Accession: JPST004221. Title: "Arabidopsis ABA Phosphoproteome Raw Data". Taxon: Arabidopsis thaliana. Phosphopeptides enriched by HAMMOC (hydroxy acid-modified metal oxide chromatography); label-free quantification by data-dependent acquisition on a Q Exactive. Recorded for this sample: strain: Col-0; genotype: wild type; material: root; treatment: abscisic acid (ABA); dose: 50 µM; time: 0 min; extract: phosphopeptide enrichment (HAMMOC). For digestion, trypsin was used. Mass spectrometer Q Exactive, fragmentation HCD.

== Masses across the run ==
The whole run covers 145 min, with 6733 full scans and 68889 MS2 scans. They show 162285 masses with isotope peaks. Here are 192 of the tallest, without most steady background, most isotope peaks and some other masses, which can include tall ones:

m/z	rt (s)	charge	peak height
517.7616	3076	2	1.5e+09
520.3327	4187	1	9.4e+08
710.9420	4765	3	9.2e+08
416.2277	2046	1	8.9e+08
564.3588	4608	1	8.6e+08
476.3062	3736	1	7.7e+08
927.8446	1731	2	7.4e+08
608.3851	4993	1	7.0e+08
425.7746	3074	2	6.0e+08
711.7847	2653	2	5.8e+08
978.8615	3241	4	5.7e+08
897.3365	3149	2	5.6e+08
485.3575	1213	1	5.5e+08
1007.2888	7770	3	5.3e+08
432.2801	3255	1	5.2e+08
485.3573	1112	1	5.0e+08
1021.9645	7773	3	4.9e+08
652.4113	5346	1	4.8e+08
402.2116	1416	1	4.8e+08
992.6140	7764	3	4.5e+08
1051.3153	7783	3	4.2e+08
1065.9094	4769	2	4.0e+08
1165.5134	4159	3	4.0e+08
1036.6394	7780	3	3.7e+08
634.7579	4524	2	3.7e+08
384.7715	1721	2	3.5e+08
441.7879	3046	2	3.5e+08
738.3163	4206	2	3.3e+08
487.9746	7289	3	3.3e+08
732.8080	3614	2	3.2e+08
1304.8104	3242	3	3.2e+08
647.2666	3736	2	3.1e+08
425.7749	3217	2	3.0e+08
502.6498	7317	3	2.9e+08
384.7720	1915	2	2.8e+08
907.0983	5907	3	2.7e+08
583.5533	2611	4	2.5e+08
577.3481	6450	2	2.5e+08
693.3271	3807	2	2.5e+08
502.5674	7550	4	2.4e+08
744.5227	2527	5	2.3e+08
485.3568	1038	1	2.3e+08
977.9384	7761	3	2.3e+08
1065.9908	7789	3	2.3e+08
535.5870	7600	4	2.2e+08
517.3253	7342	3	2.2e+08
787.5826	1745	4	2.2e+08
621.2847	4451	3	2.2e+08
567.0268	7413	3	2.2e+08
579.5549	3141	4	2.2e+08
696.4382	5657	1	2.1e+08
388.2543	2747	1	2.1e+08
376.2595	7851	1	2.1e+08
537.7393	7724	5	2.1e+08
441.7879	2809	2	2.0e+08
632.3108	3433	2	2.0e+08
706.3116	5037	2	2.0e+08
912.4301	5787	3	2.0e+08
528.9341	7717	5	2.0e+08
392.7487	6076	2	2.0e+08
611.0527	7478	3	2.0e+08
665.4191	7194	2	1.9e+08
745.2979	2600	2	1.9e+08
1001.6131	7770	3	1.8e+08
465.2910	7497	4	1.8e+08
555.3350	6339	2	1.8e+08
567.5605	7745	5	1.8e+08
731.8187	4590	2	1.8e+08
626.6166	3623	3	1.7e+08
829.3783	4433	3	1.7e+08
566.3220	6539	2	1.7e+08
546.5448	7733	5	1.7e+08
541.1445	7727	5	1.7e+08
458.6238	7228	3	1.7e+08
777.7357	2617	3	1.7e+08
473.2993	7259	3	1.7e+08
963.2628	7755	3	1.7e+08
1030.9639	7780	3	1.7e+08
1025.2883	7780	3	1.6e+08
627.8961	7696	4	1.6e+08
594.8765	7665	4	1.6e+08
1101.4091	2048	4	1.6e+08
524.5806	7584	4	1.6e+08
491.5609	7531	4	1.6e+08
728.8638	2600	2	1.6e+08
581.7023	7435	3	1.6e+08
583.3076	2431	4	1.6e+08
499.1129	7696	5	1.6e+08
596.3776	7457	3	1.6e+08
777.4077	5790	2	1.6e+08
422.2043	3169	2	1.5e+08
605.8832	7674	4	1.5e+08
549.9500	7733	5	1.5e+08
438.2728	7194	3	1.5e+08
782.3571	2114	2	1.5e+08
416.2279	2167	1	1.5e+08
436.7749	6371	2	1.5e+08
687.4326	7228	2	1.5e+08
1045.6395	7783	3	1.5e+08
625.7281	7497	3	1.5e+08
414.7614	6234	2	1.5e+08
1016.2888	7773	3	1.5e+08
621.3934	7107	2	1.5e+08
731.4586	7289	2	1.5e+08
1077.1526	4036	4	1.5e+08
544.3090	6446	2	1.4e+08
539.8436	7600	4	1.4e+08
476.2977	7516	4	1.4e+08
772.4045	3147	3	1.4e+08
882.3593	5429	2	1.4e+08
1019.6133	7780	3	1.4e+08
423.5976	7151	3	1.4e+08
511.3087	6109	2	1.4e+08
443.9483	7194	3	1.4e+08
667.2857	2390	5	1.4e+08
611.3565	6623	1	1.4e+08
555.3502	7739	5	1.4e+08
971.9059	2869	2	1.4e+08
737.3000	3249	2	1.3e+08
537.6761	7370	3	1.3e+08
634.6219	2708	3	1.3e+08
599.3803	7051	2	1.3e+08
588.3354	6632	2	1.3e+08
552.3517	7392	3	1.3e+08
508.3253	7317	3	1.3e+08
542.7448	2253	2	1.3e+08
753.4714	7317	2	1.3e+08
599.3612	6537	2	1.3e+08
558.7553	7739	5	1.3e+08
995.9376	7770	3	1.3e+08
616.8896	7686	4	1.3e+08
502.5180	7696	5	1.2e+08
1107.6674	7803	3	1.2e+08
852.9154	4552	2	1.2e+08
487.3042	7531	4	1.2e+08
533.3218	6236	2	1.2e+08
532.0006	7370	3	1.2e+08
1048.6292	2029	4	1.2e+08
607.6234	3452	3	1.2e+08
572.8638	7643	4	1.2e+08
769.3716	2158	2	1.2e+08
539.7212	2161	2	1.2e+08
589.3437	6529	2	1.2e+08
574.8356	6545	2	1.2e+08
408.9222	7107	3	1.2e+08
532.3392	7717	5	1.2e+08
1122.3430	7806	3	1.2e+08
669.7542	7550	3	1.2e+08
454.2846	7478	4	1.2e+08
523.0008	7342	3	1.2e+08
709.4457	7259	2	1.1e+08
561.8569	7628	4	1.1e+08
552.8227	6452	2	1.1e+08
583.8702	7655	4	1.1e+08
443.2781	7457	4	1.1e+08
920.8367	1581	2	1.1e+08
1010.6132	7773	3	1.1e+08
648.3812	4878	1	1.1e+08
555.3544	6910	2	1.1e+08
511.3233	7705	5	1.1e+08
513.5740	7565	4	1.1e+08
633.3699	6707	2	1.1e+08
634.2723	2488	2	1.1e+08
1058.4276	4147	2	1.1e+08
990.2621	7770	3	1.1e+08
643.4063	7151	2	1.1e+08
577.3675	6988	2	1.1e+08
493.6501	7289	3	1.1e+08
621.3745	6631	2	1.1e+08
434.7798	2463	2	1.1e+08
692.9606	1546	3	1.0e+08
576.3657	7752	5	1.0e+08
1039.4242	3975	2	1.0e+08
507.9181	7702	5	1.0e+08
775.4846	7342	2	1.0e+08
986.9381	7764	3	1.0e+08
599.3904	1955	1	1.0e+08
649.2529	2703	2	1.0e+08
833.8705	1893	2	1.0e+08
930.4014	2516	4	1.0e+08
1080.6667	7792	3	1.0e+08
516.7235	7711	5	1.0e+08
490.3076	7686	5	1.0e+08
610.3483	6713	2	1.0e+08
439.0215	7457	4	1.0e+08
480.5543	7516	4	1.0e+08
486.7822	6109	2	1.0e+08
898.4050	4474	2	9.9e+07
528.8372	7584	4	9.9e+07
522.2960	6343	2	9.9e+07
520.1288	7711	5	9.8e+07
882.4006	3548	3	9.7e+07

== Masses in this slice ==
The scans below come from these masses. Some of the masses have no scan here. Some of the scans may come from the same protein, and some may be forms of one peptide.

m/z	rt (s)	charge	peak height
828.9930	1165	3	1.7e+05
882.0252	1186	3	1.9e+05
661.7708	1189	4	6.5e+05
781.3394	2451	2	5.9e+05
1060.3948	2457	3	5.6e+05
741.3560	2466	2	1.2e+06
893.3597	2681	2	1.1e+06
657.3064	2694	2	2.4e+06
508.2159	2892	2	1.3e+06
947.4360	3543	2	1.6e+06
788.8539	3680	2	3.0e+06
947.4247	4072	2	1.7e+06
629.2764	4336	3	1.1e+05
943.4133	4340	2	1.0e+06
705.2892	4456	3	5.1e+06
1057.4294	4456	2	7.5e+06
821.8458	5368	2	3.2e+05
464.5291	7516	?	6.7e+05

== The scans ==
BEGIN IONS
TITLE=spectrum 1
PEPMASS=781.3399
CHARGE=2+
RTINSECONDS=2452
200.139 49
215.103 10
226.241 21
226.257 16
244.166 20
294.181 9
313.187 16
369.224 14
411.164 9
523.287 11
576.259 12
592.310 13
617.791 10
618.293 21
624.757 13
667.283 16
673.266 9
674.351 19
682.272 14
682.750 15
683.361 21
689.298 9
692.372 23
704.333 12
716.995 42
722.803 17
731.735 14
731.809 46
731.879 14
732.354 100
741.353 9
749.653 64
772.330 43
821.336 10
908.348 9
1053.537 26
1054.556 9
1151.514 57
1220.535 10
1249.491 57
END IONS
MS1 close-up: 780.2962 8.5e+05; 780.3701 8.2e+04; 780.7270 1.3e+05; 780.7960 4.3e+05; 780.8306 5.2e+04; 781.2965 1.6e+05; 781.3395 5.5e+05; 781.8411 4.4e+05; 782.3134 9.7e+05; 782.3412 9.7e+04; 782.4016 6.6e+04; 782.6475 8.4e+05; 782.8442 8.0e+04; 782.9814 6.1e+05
Best hit: [Acetyl]-AAKPGAAT[Phospho]PT[Phospho]YSPK
Conf.: leaning
Competing matches: [Acetyl]-AAKPGAAT[Phospho]PTYS[Phospho]PK - doubtful; [Acetyl]-AAKPGAAT[Phospho]PTY[Phospho]SPK - doubtful
The site of the modification is ambiguous.
Protein: Exosome complex component RRP41-like (RRP41L, A2RVK7)
Peak annotations (top candidate): 732.354 -> parent-H3PO4++, 1151.514 -> y11-H3PO4, 1249.491 -> y11, 200.139 -> int(AK), 772.330 -> y6, 692.372 -> b8-H3PO4, 244.166 -> y2, 674.351 -> y6-H3PO4, 313.187 -> b3, 592.310 -> b7-NH3, 576.259 -> y11-H3PO4++, 1220.535 -> b12-H3PO4, 689.298 -> y12++

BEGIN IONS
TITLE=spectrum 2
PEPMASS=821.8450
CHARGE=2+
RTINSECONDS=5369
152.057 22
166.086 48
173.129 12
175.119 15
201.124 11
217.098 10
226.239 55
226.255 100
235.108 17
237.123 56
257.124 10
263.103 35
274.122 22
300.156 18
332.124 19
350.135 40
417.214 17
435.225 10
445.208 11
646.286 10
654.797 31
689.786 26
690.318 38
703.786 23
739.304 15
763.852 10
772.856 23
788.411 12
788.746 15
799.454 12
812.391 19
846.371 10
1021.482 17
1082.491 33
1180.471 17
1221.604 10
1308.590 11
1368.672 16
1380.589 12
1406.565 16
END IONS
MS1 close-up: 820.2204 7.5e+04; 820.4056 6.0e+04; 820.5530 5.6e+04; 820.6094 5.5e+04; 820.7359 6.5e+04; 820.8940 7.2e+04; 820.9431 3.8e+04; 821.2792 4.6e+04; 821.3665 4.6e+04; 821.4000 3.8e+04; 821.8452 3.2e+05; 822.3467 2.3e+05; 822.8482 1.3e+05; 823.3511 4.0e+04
Best hit: FDSINS[Phospho]SKDFGGAAF
Conf.: tentative
Competing matches: FDSINSS[Phospho]KDFGGAAF - tentative
The site of the modification is ambiguous.
Protein: Calcium-binding EF hand family protein (ATEH1, Q9LM78)
Peak annotations (top candidate): 237.123 -> y2, 166.086 -> y1, 350.135 -> b3, 690.318 -> b14-H3PO4++, 263.103 -> b2, 1082.491 -> y11-H3PO4, 654.797 -> b13-H3PO4++, 772.856 -> parent-H3PO4++, 703.786 -> b13++, 332.124 -> b3-H2O, 812.391 -> y8, 235.108 -> a2, 1180.471 -> y11, 1406.565 -> b13, 739.304 -> b14++, 1380.589 -> y13, 173.129 -> int(SI-CO), 445.208 -> b4-H2O, 1308.590 -> b13-H3PO4, 201.124 -> int(SI), 257.124 -> int(GGAA), 646.286 -> b6-H3PO4

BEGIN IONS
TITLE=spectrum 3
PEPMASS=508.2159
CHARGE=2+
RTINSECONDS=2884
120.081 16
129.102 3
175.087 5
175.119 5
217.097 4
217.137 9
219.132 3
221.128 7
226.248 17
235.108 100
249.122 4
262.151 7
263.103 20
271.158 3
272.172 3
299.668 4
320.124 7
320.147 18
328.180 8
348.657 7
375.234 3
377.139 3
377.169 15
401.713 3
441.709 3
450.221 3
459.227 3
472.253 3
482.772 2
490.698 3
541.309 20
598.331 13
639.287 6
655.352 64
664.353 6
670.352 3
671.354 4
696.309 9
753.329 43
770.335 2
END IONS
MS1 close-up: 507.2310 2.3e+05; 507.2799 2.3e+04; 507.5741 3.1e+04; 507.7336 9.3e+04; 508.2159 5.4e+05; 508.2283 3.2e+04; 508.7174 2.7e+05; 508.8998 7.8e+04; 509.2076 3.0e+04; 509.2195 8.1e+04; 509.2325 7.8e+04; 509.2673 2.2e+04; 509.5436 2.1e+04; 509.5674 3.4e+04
Best hit: DFGGPS[Phospho]LSR
Conf.: confident
Protein: Calcium-binding EF hand family protein (ATEH1, Q9LM78)
Peak annotations: 235.108 -> a2, 655.352 -> y7-H3PO4, 753.329 -> y7, 541.309 -> y5-H3PO4, 263.103 -> b2, 320.147 -> y5++, 120.081 -> Imm-F, 377.169 -> y7++, 598.331 -> y6-H3PO4, 696.309 -> y6, 328.180 -> y7-H3PO4++, 320.124 -> b3, 348.657 -> y6++, 262.151 -> y2, 639.287 -> y5, 175.119 -> y1, 299.668 -> y6-H3PO4++, 271.158 -> y5-H3PO4++, 375.234 -> y3, 401.713 -> y8-H3PO4++, 459.227 -> parent-H3PO4++

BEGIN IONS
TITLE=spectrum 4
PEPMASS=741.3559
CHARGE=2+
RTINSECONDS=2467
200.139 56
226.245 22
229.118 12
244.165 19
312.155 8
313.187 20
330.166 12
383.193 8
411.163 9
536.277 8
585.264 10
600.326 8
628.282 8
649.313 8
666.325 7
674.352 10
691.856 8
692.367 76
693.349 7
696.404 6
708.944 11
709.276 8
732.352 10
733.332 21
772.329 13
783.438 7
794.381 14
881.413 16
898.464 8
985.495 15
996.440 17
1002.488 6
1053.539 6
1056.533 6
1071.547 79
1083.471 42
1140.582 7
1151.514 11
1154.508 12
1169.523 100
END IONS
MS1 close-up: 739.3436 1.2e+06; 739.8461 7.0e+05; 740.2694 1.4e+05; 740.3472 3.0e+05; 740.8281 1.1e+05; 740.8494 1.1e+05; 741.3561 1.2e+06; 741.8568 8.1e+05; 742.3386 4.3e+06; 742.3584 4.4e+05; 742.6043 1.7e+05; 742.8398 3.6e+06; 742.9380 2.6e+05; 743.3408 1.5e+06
Best hit: [Acetyl]-AAKPGAAT[Phospho]PTYSPK
Conf.: leaning
Competing matches: [Acetyl]-AAKPGAATPT[Phospho]YSPK - doubtful
The site of the modification is ambiguous.
Protein: Exosome complex component RRP41-like (RRP41L, A2RVK7)
Peak annotations (top candidate): 1169.523 -> y11, 1071.547 -> y11-H3PO4, 692.367 -> y6, 200.139 -> int(AK), 313.187 -> b3, 244.165 -> y2, 1151.514 -> b11, 674.352 -> y6-H2O, 585.264 -> y11++, 732.352 -> parent-H2O++, 649.313 -> y12++, 536.277 -> y11-H3PO4++, 600.326 -> y12-H3PO4++, 1053.539 -> b11-H3PO4

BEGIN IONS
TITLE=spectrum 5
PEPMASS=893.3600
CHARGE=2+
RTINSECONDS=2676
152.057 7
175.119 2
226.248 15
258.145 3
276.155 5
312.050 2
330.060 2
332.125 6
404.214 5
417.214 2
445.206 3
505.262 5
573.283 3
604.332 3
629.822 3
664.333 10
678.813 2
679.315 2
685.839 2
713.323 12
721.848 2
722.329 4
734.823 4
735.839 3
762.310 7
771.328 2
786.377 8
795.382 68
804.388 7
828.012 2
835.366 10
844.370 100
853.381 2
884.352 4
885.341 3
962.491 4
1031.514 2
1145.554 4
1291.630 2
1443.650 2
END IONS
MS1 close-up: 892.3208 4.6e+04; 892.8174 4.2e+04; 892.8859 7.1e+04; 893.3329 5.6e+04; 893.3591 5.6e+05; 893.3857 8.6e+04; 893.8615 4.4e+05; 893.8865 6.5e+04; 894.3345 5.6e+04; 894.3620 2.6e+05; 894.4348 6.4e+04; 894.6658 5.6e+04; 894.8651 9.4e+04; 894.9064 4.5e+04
Best hit: FDS[Phospho]INS[Phospho]SRDVTGAEK
Conf.: fairly confident
Protein: Calcium-binding EF hand family protein (ATEH1, Q9LM78)
Peak annotations: 844.370 -> parent-H3PO4++, 713.323 -> y13-H3PO4++, 762.310 -> y13++, 332.125 -> b3-H3PO4, 404.214 -> y4, 276.155 -> y2, 505.262 -> y5, 884.352 -> parent-H2O++, 962.491 -> y9, 1145.554 -> y11-H3PO4, 629.822 -> y12-H3PO4++, 445.206 -> b4-H3PO4, 258.145 -> y2-H2O, 604.332 -> y6, 573.283 -> y11-H3PO4++, 678.813 -> y12++, 679.315 -> y12++ isotope, 1031.514 -> y10-H3PO4

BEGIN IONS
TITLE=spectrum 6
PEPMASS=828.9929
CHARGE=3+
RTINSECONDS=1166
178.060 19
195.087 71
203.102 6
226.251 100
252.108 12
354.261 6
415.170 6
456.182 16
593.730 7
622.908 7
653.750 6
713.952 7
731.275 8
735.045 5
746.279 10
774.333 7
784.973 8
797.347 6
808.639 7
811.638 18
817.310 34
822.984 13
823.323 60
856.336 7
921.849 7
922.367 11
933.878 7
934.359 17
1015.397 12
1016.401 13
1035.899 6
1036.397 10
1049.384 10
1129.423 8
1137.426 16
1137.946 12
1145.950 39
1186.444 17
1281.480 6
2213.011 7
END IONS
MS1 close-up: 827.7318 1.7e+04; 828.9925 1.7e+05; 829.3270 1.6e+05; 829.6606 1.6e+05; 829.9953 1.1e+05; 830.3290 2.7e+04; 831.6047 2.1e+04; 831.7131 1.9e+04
Best hit: GHGYNNGGGYANHHDSNNYHGEN
Conf.: fairly confident
Protein: Polyadenylate-binding protein RBP47B (RBP47B, Q0WW84)
Peak annotations: 195.087 -> b2, 823.323 -> parent-NH3+++, 1145.950 -> y21++, 934.359 -> y8, 1186.444 -> y10, 456.182 -> y4, 1137.426 -> y21-NH3++, 822.984 -> parent-H2O+++, 252.108 -> b3, 1015.397 -> b19++, 1036.397 -> y19++ isotope, 746.279 -> y13-NH3++, 1049.384 -> y9, 593.730 -> y10++, 921.849 -> y17++, 415.170 -> b4, 1035.899 -> y19++, 653.750 -> y11-NH3++

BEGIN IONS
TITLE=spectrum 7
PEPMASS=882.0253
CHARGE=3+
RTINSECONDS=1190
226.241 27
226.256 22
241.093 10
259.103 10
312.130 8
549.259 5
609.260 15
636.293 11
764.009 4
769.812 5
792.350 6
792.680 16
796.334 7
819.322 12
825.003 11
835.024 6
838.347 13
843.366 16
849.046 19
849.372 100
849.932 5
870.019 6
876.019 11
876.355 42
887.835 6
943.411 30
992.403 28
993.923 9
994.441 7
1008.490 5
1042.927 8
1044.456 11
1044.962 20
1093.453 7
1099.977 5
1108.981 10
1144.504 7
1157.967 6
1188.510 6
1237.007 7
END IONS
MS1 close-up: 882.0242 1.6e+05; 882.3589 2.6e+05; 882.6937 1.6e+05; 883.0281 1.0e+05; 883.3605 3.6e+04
Best hit: GNSAETTPIHHS[Phospho]DNESNHSGTSER
Conf.: leaning
Competing matches: GNSAETTPIHHSDNES[Phospho]NHSGTSER - doubtful
The site of the modification is ambiguous.
Protein: Uncharacterized protein At2g24330 (At2g24330, Q9ZQ34)
Peak annotations (top candidate): 849.372 -> parent-H3PO4+++, 876.355 -> parent-NH3+++, 943.411 -> y17-H3PO4++, 992.403 -> y17++, 1044.962 -> y19-H3PO4++ isotope, 609.260 -> y11++, 838.347 -> y15-H3PO4++, 825.003 -> y22+++, 876.019 -> parent-H2O+++, 1044.456 -> y19-H3PO4++, 636.293 -> y6, 1108.981 -> y20-H3PO4++, 241.093 -> b3-H2O, 259.103 -> b3, 993.923 -> y18-H3PO4++, 1042.927 -> y18++, 312.130 -> b4-H2O, 1237.007 -> y22++, 1093.453 -> y19++, 1144.504 -> y21-H3PO4++, 1157.967 -> y20++, 769.812 -> y14-H3PO4++, 549.259 -> y5, 1008.490 -> b10

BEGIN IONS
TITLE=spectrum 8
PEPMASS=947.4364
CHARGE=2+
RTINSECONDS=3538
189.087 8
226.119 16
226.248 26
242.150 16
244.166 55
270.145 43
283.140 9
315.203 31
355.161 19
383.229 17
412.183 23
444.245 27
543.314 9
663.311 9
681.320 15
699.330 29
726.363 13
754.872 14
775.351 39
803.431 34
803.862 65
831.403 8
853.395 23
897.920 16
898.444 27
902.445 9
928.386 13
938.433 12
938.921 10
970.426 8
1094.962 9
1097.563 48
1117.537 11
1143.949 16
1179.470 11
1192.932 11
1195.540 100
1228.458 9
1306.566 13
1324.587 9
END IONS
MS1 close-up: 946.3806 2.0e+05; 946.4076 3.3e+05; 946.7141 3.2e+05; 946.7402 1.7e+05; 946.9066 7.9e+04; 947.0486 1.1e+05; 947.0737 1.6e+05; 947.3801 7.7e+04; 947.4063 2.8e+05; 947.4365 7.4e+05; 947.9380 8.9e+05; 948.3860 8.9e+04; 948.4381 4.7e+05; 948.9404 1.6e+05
Best hit: STVGPQEPQS[Phospho]PYVEAPK
Conf.: confident
Protein: DNAJ heat shock N-terminal domain-containing protein (At1g21080, Q9LPU3)
Peak annotations: 1195.540 -> y10, 803.862 -> y14++, 244.166 -> y2, 1097.563 -> y10-H3PO4, 270.145 -> b3-H2O, 775.351 -> y13++, 803.431 -> y7, 315.203 -> y3, 699.330 -> b7, 444.245 -> y4, 898.444 -> parent-H3PO4++, 853.395 -> y15++, 412.183 -> int(GPQE), 355.161 -> int(PQE), 226.119 -> int(PQ), 681.320 -> b7-H2O, 754.872 -> y14-H3PO4++, 726.363 -> y13-H3PO4++, 1306.566 -> y11-H2O, 938.433 -> parent-H2O++, 938.921 -> parent-NH3++, 1324.587 -> y11, 283.140 -> int(GPQ), 543.314 -> y5, 970.426 -> y8, 189.087 -> b2

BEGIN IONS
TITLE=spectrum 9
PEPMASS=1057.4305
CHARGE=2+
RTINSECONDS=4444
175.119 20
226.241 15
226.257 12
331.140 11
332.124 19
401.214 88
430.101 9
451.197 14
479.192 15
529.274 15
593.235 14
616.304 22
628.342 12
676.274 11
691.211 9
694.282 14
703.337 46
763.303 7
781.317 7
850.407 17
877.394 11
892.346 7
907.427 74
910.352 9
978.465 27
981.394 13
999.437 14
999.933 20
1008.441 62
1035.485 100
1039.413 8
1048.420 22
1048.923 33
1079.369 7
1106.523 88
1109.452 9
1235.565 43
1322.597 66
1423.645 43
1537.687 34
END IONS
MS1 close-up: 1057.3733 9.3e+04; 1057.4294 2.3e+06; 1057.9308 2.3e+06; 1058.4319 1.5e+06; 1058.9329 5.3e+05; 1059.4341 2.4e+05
Best hit: FDS[Phospho]FNTSEAGAGFSSQPER
Conf.: confident
Protein: Calcium-binding EF hand family protein (ATEH1, Q9LM78)
Peak annotations: 1035.485 -> y10, 1106.523 -> y11, 401.214 -> y3, 907.427 -> y8, 1322.597 -> y13, 1008.441 -> parent-H3PO4++, 703.337 -> y6, 1235.565 -> y12, 1423.645 -> y14, 1537.687 -> y15, 1048.923 -> parent-NH3++, 978.465 -> y9, 1048.420 -> parent-H2O++, 616.304 -> y5, 175.119 -> y1, 332.124 -> b3-H3PO4, 850.407 -> y7, 479.192 -> b4-H3PO4, 529.274 -> y4, 593.235 -> b5-H3PO4, 694.282 -> b6-H3PO4, 981.394 -> b9-H3PO4, 877.394 -> y17-H3PO4++, 691.211 -> b5, 910.352 -> b8-H3PO4, 1109.452 -> b11-H3PO4, 430.101 -> b3, 1079.369 -> b9, 781.317 -> b7-H3PO4

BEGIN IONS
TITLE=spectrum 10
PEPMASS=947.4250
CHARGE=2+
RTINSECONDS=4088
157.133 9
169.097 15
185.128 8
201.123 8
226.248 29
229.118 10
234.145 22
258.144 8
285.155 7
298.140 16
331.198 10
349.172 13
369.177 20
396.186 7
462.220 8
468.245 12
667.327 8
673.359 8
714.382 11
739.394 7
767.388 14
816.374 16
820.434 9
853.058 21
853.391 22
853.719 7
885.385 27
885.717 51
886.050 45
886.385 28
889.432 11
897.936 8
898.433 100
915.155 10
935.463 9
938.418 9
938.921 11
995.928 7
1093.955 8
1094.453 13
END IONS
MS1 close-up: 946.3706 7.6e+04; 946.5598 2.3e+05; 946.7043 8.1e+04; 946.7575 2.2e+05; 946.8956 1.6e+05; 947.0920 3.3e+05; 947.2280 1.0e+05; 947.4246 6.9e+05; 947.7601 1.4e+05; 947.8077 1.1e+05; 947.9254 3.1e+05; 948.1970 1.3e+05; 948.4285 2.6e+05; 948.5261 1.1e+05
Best hit: FDSINSS[Phospho]KDFGGPSLSR
Conf.: tentative
Competing matches: FDSINS[Phospho]SKDFGGPSLSR - tentative
The site of the modification is ambiguous.
Protein: Calcium-binding EF hand family protein (ATEH1, Q9LM78)
Peak annotations (top candidate): 898.433 -> parent-H3PO4++, 816.374 -> y15++, 767.388 -> y15-H3PO4++, 938.921 -> parent-NH3++, 820.434 -> y8, 935.463 -> y9, 938.418 -> parent-H2O++, 673.359 -> y7, 667.327 -> y13-H3PO4++

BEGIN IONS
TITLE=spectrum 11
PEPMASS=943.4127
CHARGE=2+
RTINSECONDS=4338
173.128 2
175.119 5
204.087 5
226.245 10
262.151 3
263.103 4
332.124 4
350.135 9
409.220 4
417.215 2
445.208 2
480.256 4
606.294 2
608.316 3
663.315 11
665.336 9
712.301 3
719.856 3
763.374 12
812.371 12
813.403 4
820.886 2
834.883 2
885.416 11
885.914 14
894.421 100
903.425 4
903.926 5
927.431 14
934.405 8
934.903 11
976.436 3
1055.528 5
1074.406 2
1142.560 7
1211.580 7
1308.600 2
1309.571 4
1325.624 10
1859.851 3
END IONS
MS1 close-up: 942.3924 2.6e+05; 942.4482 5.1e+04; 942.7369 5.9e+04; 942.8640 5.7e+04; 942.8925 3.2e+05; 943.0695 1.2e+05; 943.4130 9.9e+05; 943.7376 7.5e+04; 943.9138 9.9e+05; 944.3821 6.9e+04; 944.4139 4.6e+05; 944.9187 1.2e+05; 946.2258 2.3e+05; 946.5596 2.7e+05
Best hit: FDSINS[Phospho]SKDFGGAAFSR
Conf.: confident
Protein: Calcium-binding EF hand family protein (ATEH1, Q9LM78)
Peak annotations: 894.421 -> parent-H3PO4++, 927.431 -> y9, 763.374 -> y15-H3PO4++, 663.315 -> y13-H3PO4++, 934.903 -> parent-NH3++, 1325.624 -> y13-H3PO4, 665.336 -> y7, 350.135 -> b3, 934.405 -> parent-H2O++, 1142.560 -> y11, 1211.580 -> y12-H3PO4, 1055.528 -> y10, 175.119 -> y1, 332.124 -> b3-H2O, 263.103 -> b2, 480.256 -> y4, 409.220 -> y3, 262.151 -> y2, 719.856 -> y14-H3PO4++, 976.436 -> b9-H3PO4, 608.316 -> y6, 712.301 -> y13++, 1074.406 -> b9, 820.886 -> y16-H3PO4++, 445.208 -> b4-H2O, 606.294 -> y12-H3PO4++

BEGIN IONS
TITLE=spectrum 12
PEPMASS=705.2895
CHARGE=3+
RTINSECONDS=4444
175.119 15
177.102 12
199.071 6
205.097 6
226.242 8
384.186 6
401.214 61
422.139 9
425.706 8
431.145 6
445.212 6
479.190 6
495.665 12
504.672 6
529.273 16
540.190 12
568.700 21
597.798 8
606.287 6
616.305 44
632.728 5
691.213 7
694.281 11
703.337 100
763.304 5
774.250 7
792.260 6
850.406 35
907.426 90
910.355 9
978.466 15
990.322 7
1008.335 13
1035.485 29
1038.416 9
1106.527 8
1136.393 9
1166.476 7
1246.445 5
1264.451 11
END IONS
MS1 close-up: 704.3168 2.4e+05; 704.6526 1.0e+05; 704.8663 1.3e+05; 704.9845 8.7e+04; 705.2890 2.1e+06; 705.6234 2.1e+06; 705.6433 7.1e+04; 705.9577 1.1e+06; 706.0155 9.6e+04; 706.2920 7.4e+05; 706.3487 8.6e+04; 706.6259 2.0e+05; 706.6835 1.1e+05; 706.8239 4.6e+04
Same neutral mass as scan 9, at another charge and at about the same time. Shared peaks include that scan's y4, y5, y6, y7, y8, y9, y10 and y11.
Best hit: FDS[Phospho]FNTSEAGAGFSSQPER
Conf.: fairly confident
Protein: Calcium-binding EF hand family protein (ATEH1, Q9LM78)
Peak annotations: 703.337 -> y6, 907.426 -> y8, 401.214 -> y3, 616.305 -> y5, 850.406 -> y7, 1035.485 -> y10, 529.273 -> y4, 175.119 -> y1, 978.466 -> y9, 1008.335 -> b8, 177.102 -> int(GF-CO), 1264.451 -> b12, 694.281 -> b6-H3PO4, 1038.416 -> b10-H3PO4, 910.355 -> b8-H3PO4, 1136.393 -> b10, 425.706 -> y7++, 1106.527 -> y11, 691.213 -> b5, 774.250 -> b6-H2O, 990.322 -> b8-H2O, 1166.476 -> b12-H3PO4, 792.260 -> b6, 479.190 -> b4-H3PO4, 384.186 -> y3-NH3, 205.097 -> int(GF), 445.212 -> y8-H2O++, 1246.445 -> b12-H2O

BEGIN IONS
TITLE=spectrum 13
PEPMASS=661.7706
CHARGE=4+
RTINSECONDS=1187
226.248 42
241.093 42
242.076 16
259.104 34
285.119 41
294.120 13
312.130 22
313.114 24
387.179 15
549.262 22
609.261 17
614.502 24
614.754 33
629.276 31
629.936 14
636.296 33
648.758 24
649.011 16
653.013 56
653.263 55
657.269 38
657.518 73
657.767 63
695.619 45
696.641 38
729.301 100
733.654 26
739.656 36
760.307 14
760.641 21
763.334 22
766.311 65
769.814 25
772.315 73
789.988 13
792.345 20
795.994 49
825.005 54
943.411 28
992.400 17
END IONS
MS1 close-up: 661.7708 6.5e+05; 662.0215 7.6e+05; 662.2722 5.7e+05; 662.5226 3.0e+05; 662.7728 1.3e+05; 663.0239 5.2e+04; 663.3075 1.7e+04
Best hit: GNSAETTPIHHS[Phospho]DNESNHSGTSER
Conf.: tentative
Competing matches: GNSAETTPIHHSDNES[Phospho]NHSGTSER - doubtful
The site of the modification is ambiguous.
Protein: Uncharacterized protein At2g24330 (At2g24330, Q9ZQ34)
Peak annotations (top candidate): 729.301 -> y19+++, 772.315 -> y20+++, 657.518 -> parent-NH3++++, 657.767 -> y12-H2O++, 825.005 -> y22+++, 795.994 -> y21+++, 695.619 -> y18+++, 241.093 -> b3-H2O, 657.269 -> parent-H2O++++, 259.104 -> b3, 636.296 -> y6, 943.411 -> y17-H3PO4++, 769.814 -> y14-H3PO4++, 313.114 -> b4-NH3, 312.130 -> b4-H2O, 549.262 -> y5, 609.261 -> y11++, 992.400 -> y17++, 242.076 -> b3-NH3, 387.179 -> y7++

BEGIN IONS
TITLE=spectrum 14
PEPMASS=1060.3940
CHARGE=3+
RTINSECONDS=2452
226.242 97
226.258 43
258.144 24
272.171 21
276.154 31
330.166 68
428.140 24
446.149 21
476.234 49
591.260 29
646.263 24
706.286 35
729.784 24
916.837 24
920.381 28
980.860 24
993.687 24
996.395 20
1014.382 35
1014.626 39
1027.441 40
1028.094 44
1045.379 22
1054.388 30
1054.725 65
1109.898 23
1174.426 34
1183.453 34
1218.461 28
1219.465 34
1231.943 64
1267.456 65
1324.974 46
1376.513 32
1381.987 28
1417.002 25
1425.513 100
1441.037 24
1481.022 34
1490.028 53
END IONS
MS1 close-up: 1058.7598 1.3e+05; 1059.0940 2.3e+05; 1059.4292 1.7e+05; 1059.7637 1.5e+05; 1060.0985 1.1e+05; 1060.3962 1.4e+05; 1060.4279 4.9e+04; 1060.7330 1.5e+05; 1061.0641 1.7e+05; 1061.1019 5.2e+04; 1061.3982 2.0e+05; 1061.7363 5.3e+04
Best hit: SLESNDADEEEEDEEKQS[Phospho]DDVDDAEEK
Conf.: confident
Protein: High mobility group B protein 7 (HMGB7, Q8LDF9)
Peak annotations: 1425.513 -> y24++, 330.166 -> b3, 1054.725 -> parent-NH3+++, 1267.456 -> y21++, 1231.943 -> y20++, 1490.028 -> y25++, 476.234 -> y4, 1324.974 -> y22++, 706.286 -> y6, 1219.465 -> b11, 1481.022 -> y25-H2O++, 1174.426 -> y19++, 1376.513 -> y24-H3PO4++, 276.154 -> y2, 1054.388 -> parent-H2O+++, 591.260 -> y5, 1218.461 -> y21-H3PO4++, 1381.987 -> y23++, 920.381 -> y8, 1417.002 -> y24-NH3++, 1441.037 -> y25-H3PO4++, 916.837 -> b16-NH3++, 993.687 -> y25+++, 646.263 -> b6, 258.144 -> y2-H2O, 980.860 -> y16++, 729.784 -> y12++, 1109.898 -> y18++, 1045.379 -> y17++, 446.149 -> int(ESND), 996.395 -> y17-H3PO4++

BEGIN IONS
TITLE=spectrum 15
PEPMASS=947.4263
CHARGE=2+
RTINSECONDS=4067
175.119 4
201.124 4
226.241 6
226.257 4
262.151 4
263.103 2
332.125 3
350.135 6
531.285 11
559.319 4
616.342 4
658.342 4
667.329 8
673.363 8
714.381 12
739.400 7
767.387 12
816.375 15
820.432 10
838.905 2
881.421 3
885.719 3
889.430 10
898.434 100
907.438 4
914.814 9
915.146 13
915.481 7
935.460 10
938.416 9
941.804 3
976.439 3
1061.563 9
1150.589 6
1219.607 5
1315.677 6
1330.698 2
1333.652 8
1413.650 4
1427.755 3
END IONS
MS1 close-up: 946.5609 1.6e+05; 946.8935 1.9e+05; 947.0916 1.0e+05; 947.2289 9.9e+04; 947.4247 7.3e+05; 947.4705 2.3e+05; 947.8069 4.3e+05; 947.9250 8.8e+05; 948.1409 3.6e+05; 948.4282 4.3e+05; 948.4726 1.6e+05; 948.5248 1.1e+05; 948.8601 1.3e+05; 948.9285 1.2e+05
Against scan 3, the neutral mass is about 878.42 Da heavier. Shared peaks include scan 3's y1 and y2. Moved by the same mass, divided by the ion's charge: scan 3's y7++ to 816.375 (y15++ here).
Best hit: FDSINS[Phospho]SKDFGGPSLSR
Conf.: fairly confident
Protein: Calcium-binding EF hand family protein (ATEH1, Q9LM78)
Peak annotations: 898.434 -> parent-H3PO4++, 816.375 -> y15++, 767.387 -> y15-H3PO4++, 820.432 -> y8, 935.460 -> y9, 938.416 -> parent-H2O++, 667.329 -> y13-H3PO4++, 1333.652 -> y13-H3PO4, 673.363 -> y7, 350.135 -> b3, 1150.589 -> y11, 1219.607 -> y12-H3PO4, 175.119 -> y1, 616.342 -> y6, 262.151 -> y2, 559.319 -> y5, 201.124 -> int(SI), 976.439 -> b9-H3PO4, 332.125 -> b3-H2O, 263.103 -> b2

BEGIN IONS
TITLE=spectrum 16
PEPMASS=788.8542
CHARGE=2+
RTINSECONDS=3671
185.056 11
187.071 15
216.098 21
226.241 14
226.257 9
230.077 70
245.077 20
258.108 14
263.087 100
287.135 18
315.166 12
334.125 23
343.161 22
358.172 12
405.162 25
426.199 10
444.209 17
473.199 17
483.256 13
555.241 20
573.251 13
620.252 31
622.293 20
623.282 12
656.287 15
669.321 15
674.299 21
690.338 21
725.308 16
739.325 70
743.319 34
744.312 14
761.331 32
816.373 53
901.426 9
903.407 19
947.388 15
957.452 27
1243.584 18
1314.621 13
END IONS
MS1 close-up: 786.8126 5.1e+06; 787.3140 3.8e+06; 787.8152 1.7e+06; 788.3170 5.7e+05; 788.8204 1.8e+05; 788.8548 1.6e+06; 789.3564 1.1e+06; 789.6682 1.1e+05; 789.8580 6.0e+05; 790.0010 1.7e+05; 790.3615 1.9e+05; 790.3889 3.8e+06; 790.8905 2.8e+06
Best hit: N[Deamidated]NITETSPVSQAADE
Conf.: leaning
Competing matches: NN[Deamidated]ITETSPVSQAADE - doubtful
The site of the modification is ambiguous.
Protein: MICOS complex subunit Mic10 (At1g72170, A0A178W4U8)
Peak annotations (top candidate): 263.087 -> y2, 230.077 -> b2, 816.373 -> y8, 743.319 -> b7-H2O, 761.331 -> b7, 620.252 -> y6, 957.452 -> b9, 405.162 -> y4, 334.125 -> y3, 343.161 -> b3, 216.098 -> int(SQ), 674.299 -> b6, 245.077 -> y2-H2O, 555.241 -> b5-H2O, 903.407 -> y9, 287.135 -> int(SQA), 1243.584 -> b12, 444.209 -> b4, 656.287 -> b6-H2O, 187.071 -> int(AD), 744.312 -> b7-NH3, 258.108 -> int(AAD), 573.251 -> b5, 1314.621 -> b13, 483.256 -> int(PVSQA), 315.166 -> a3, 358.172 -> int(SQAA), 426.199 -> b4-H2O

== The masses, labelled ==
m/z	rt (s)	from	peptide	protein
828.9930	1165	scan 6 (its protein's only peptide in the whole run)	GHGYNNGGGYANHHDSNNYHGEN	RBP47B (rests on one peptide)
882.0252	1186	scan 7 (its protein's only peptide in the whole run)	GNSAETTPIHHS[Phospho]DNESNHSGTSER (site uncertain)	At2g24330 (rests on one peptide)
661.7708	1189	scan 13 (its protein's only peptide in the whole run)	GNSAETTPIHHS[Phospho]DNESNHSGTSER (site uncertain)	At2g24330 (rests on one peptide)
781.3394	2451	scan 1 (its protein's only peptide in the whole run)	[Acetyl]-AAKPGAAT[Phospho]PT[Phospho]YSPK (site uncertain)	RRP41L (rests on one peptide)
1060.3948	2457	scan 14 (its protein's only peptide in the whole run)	SLESNDADEEEEDEEKQS[Phospho]DDVDDAEEK	HMGB7 (rests on one peptide)
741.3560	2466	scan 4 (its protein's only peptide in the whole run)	[Acetyl]-AAKPGAAT[Phospho]PTYSPK (site uncertain)	RRP41L (rests on one peptide)
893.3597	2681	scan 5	FDS[Phospho]INS[Phospho]SRDVTGAEK	ATEH1
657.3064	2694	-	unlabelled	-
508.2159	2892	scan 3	DFGGPS[Phospho]LSR	ATEH1
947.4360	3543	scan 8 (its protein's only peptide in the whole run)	STVGPQEPQS[Phospho]PYVEAPK	DNAJ heat shock N-terminal domain-containing protein (Q9LPU3) (rests on one peptide)
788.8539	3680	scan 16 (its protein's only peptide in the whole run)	N[Deamidated]NITETSPVSQAADE (site uncertain)	MICOS complex subunit Mic10 (A0A178W4U8) (rests on one peptide)
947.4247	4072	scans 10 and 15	FDSINS[Phospho]SKDFGGPSLSR	ATEH1
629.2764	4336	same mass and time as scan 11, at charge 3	FDSINS[Phospho]SKDFGGAAFSR	ATEH1
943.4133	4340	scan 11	FDSINS[Phospho]SKDFGGAAFSR	ATEH1
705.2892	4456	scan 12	FDS[Phospho]FNTSEAGAGFSSQPER	ATEH1
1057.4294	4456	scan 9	FDS[Phospho]FNTSEAGAGFSSQPER	ATEH1
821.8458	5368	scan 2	FDSINS[Phospho]SKDFGGAAF (site uncertain)	ATEH1
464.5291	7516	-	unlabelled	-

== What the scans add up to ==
- Scans 2, 3, 5, 9, 10, 11, 12 and 15: 6 peptides of Calcium-binding EF hand family protein (ATEH1, Q9LM78). These scans cover residues 898-916, 920-951 and 955-971 of its 1019 residues.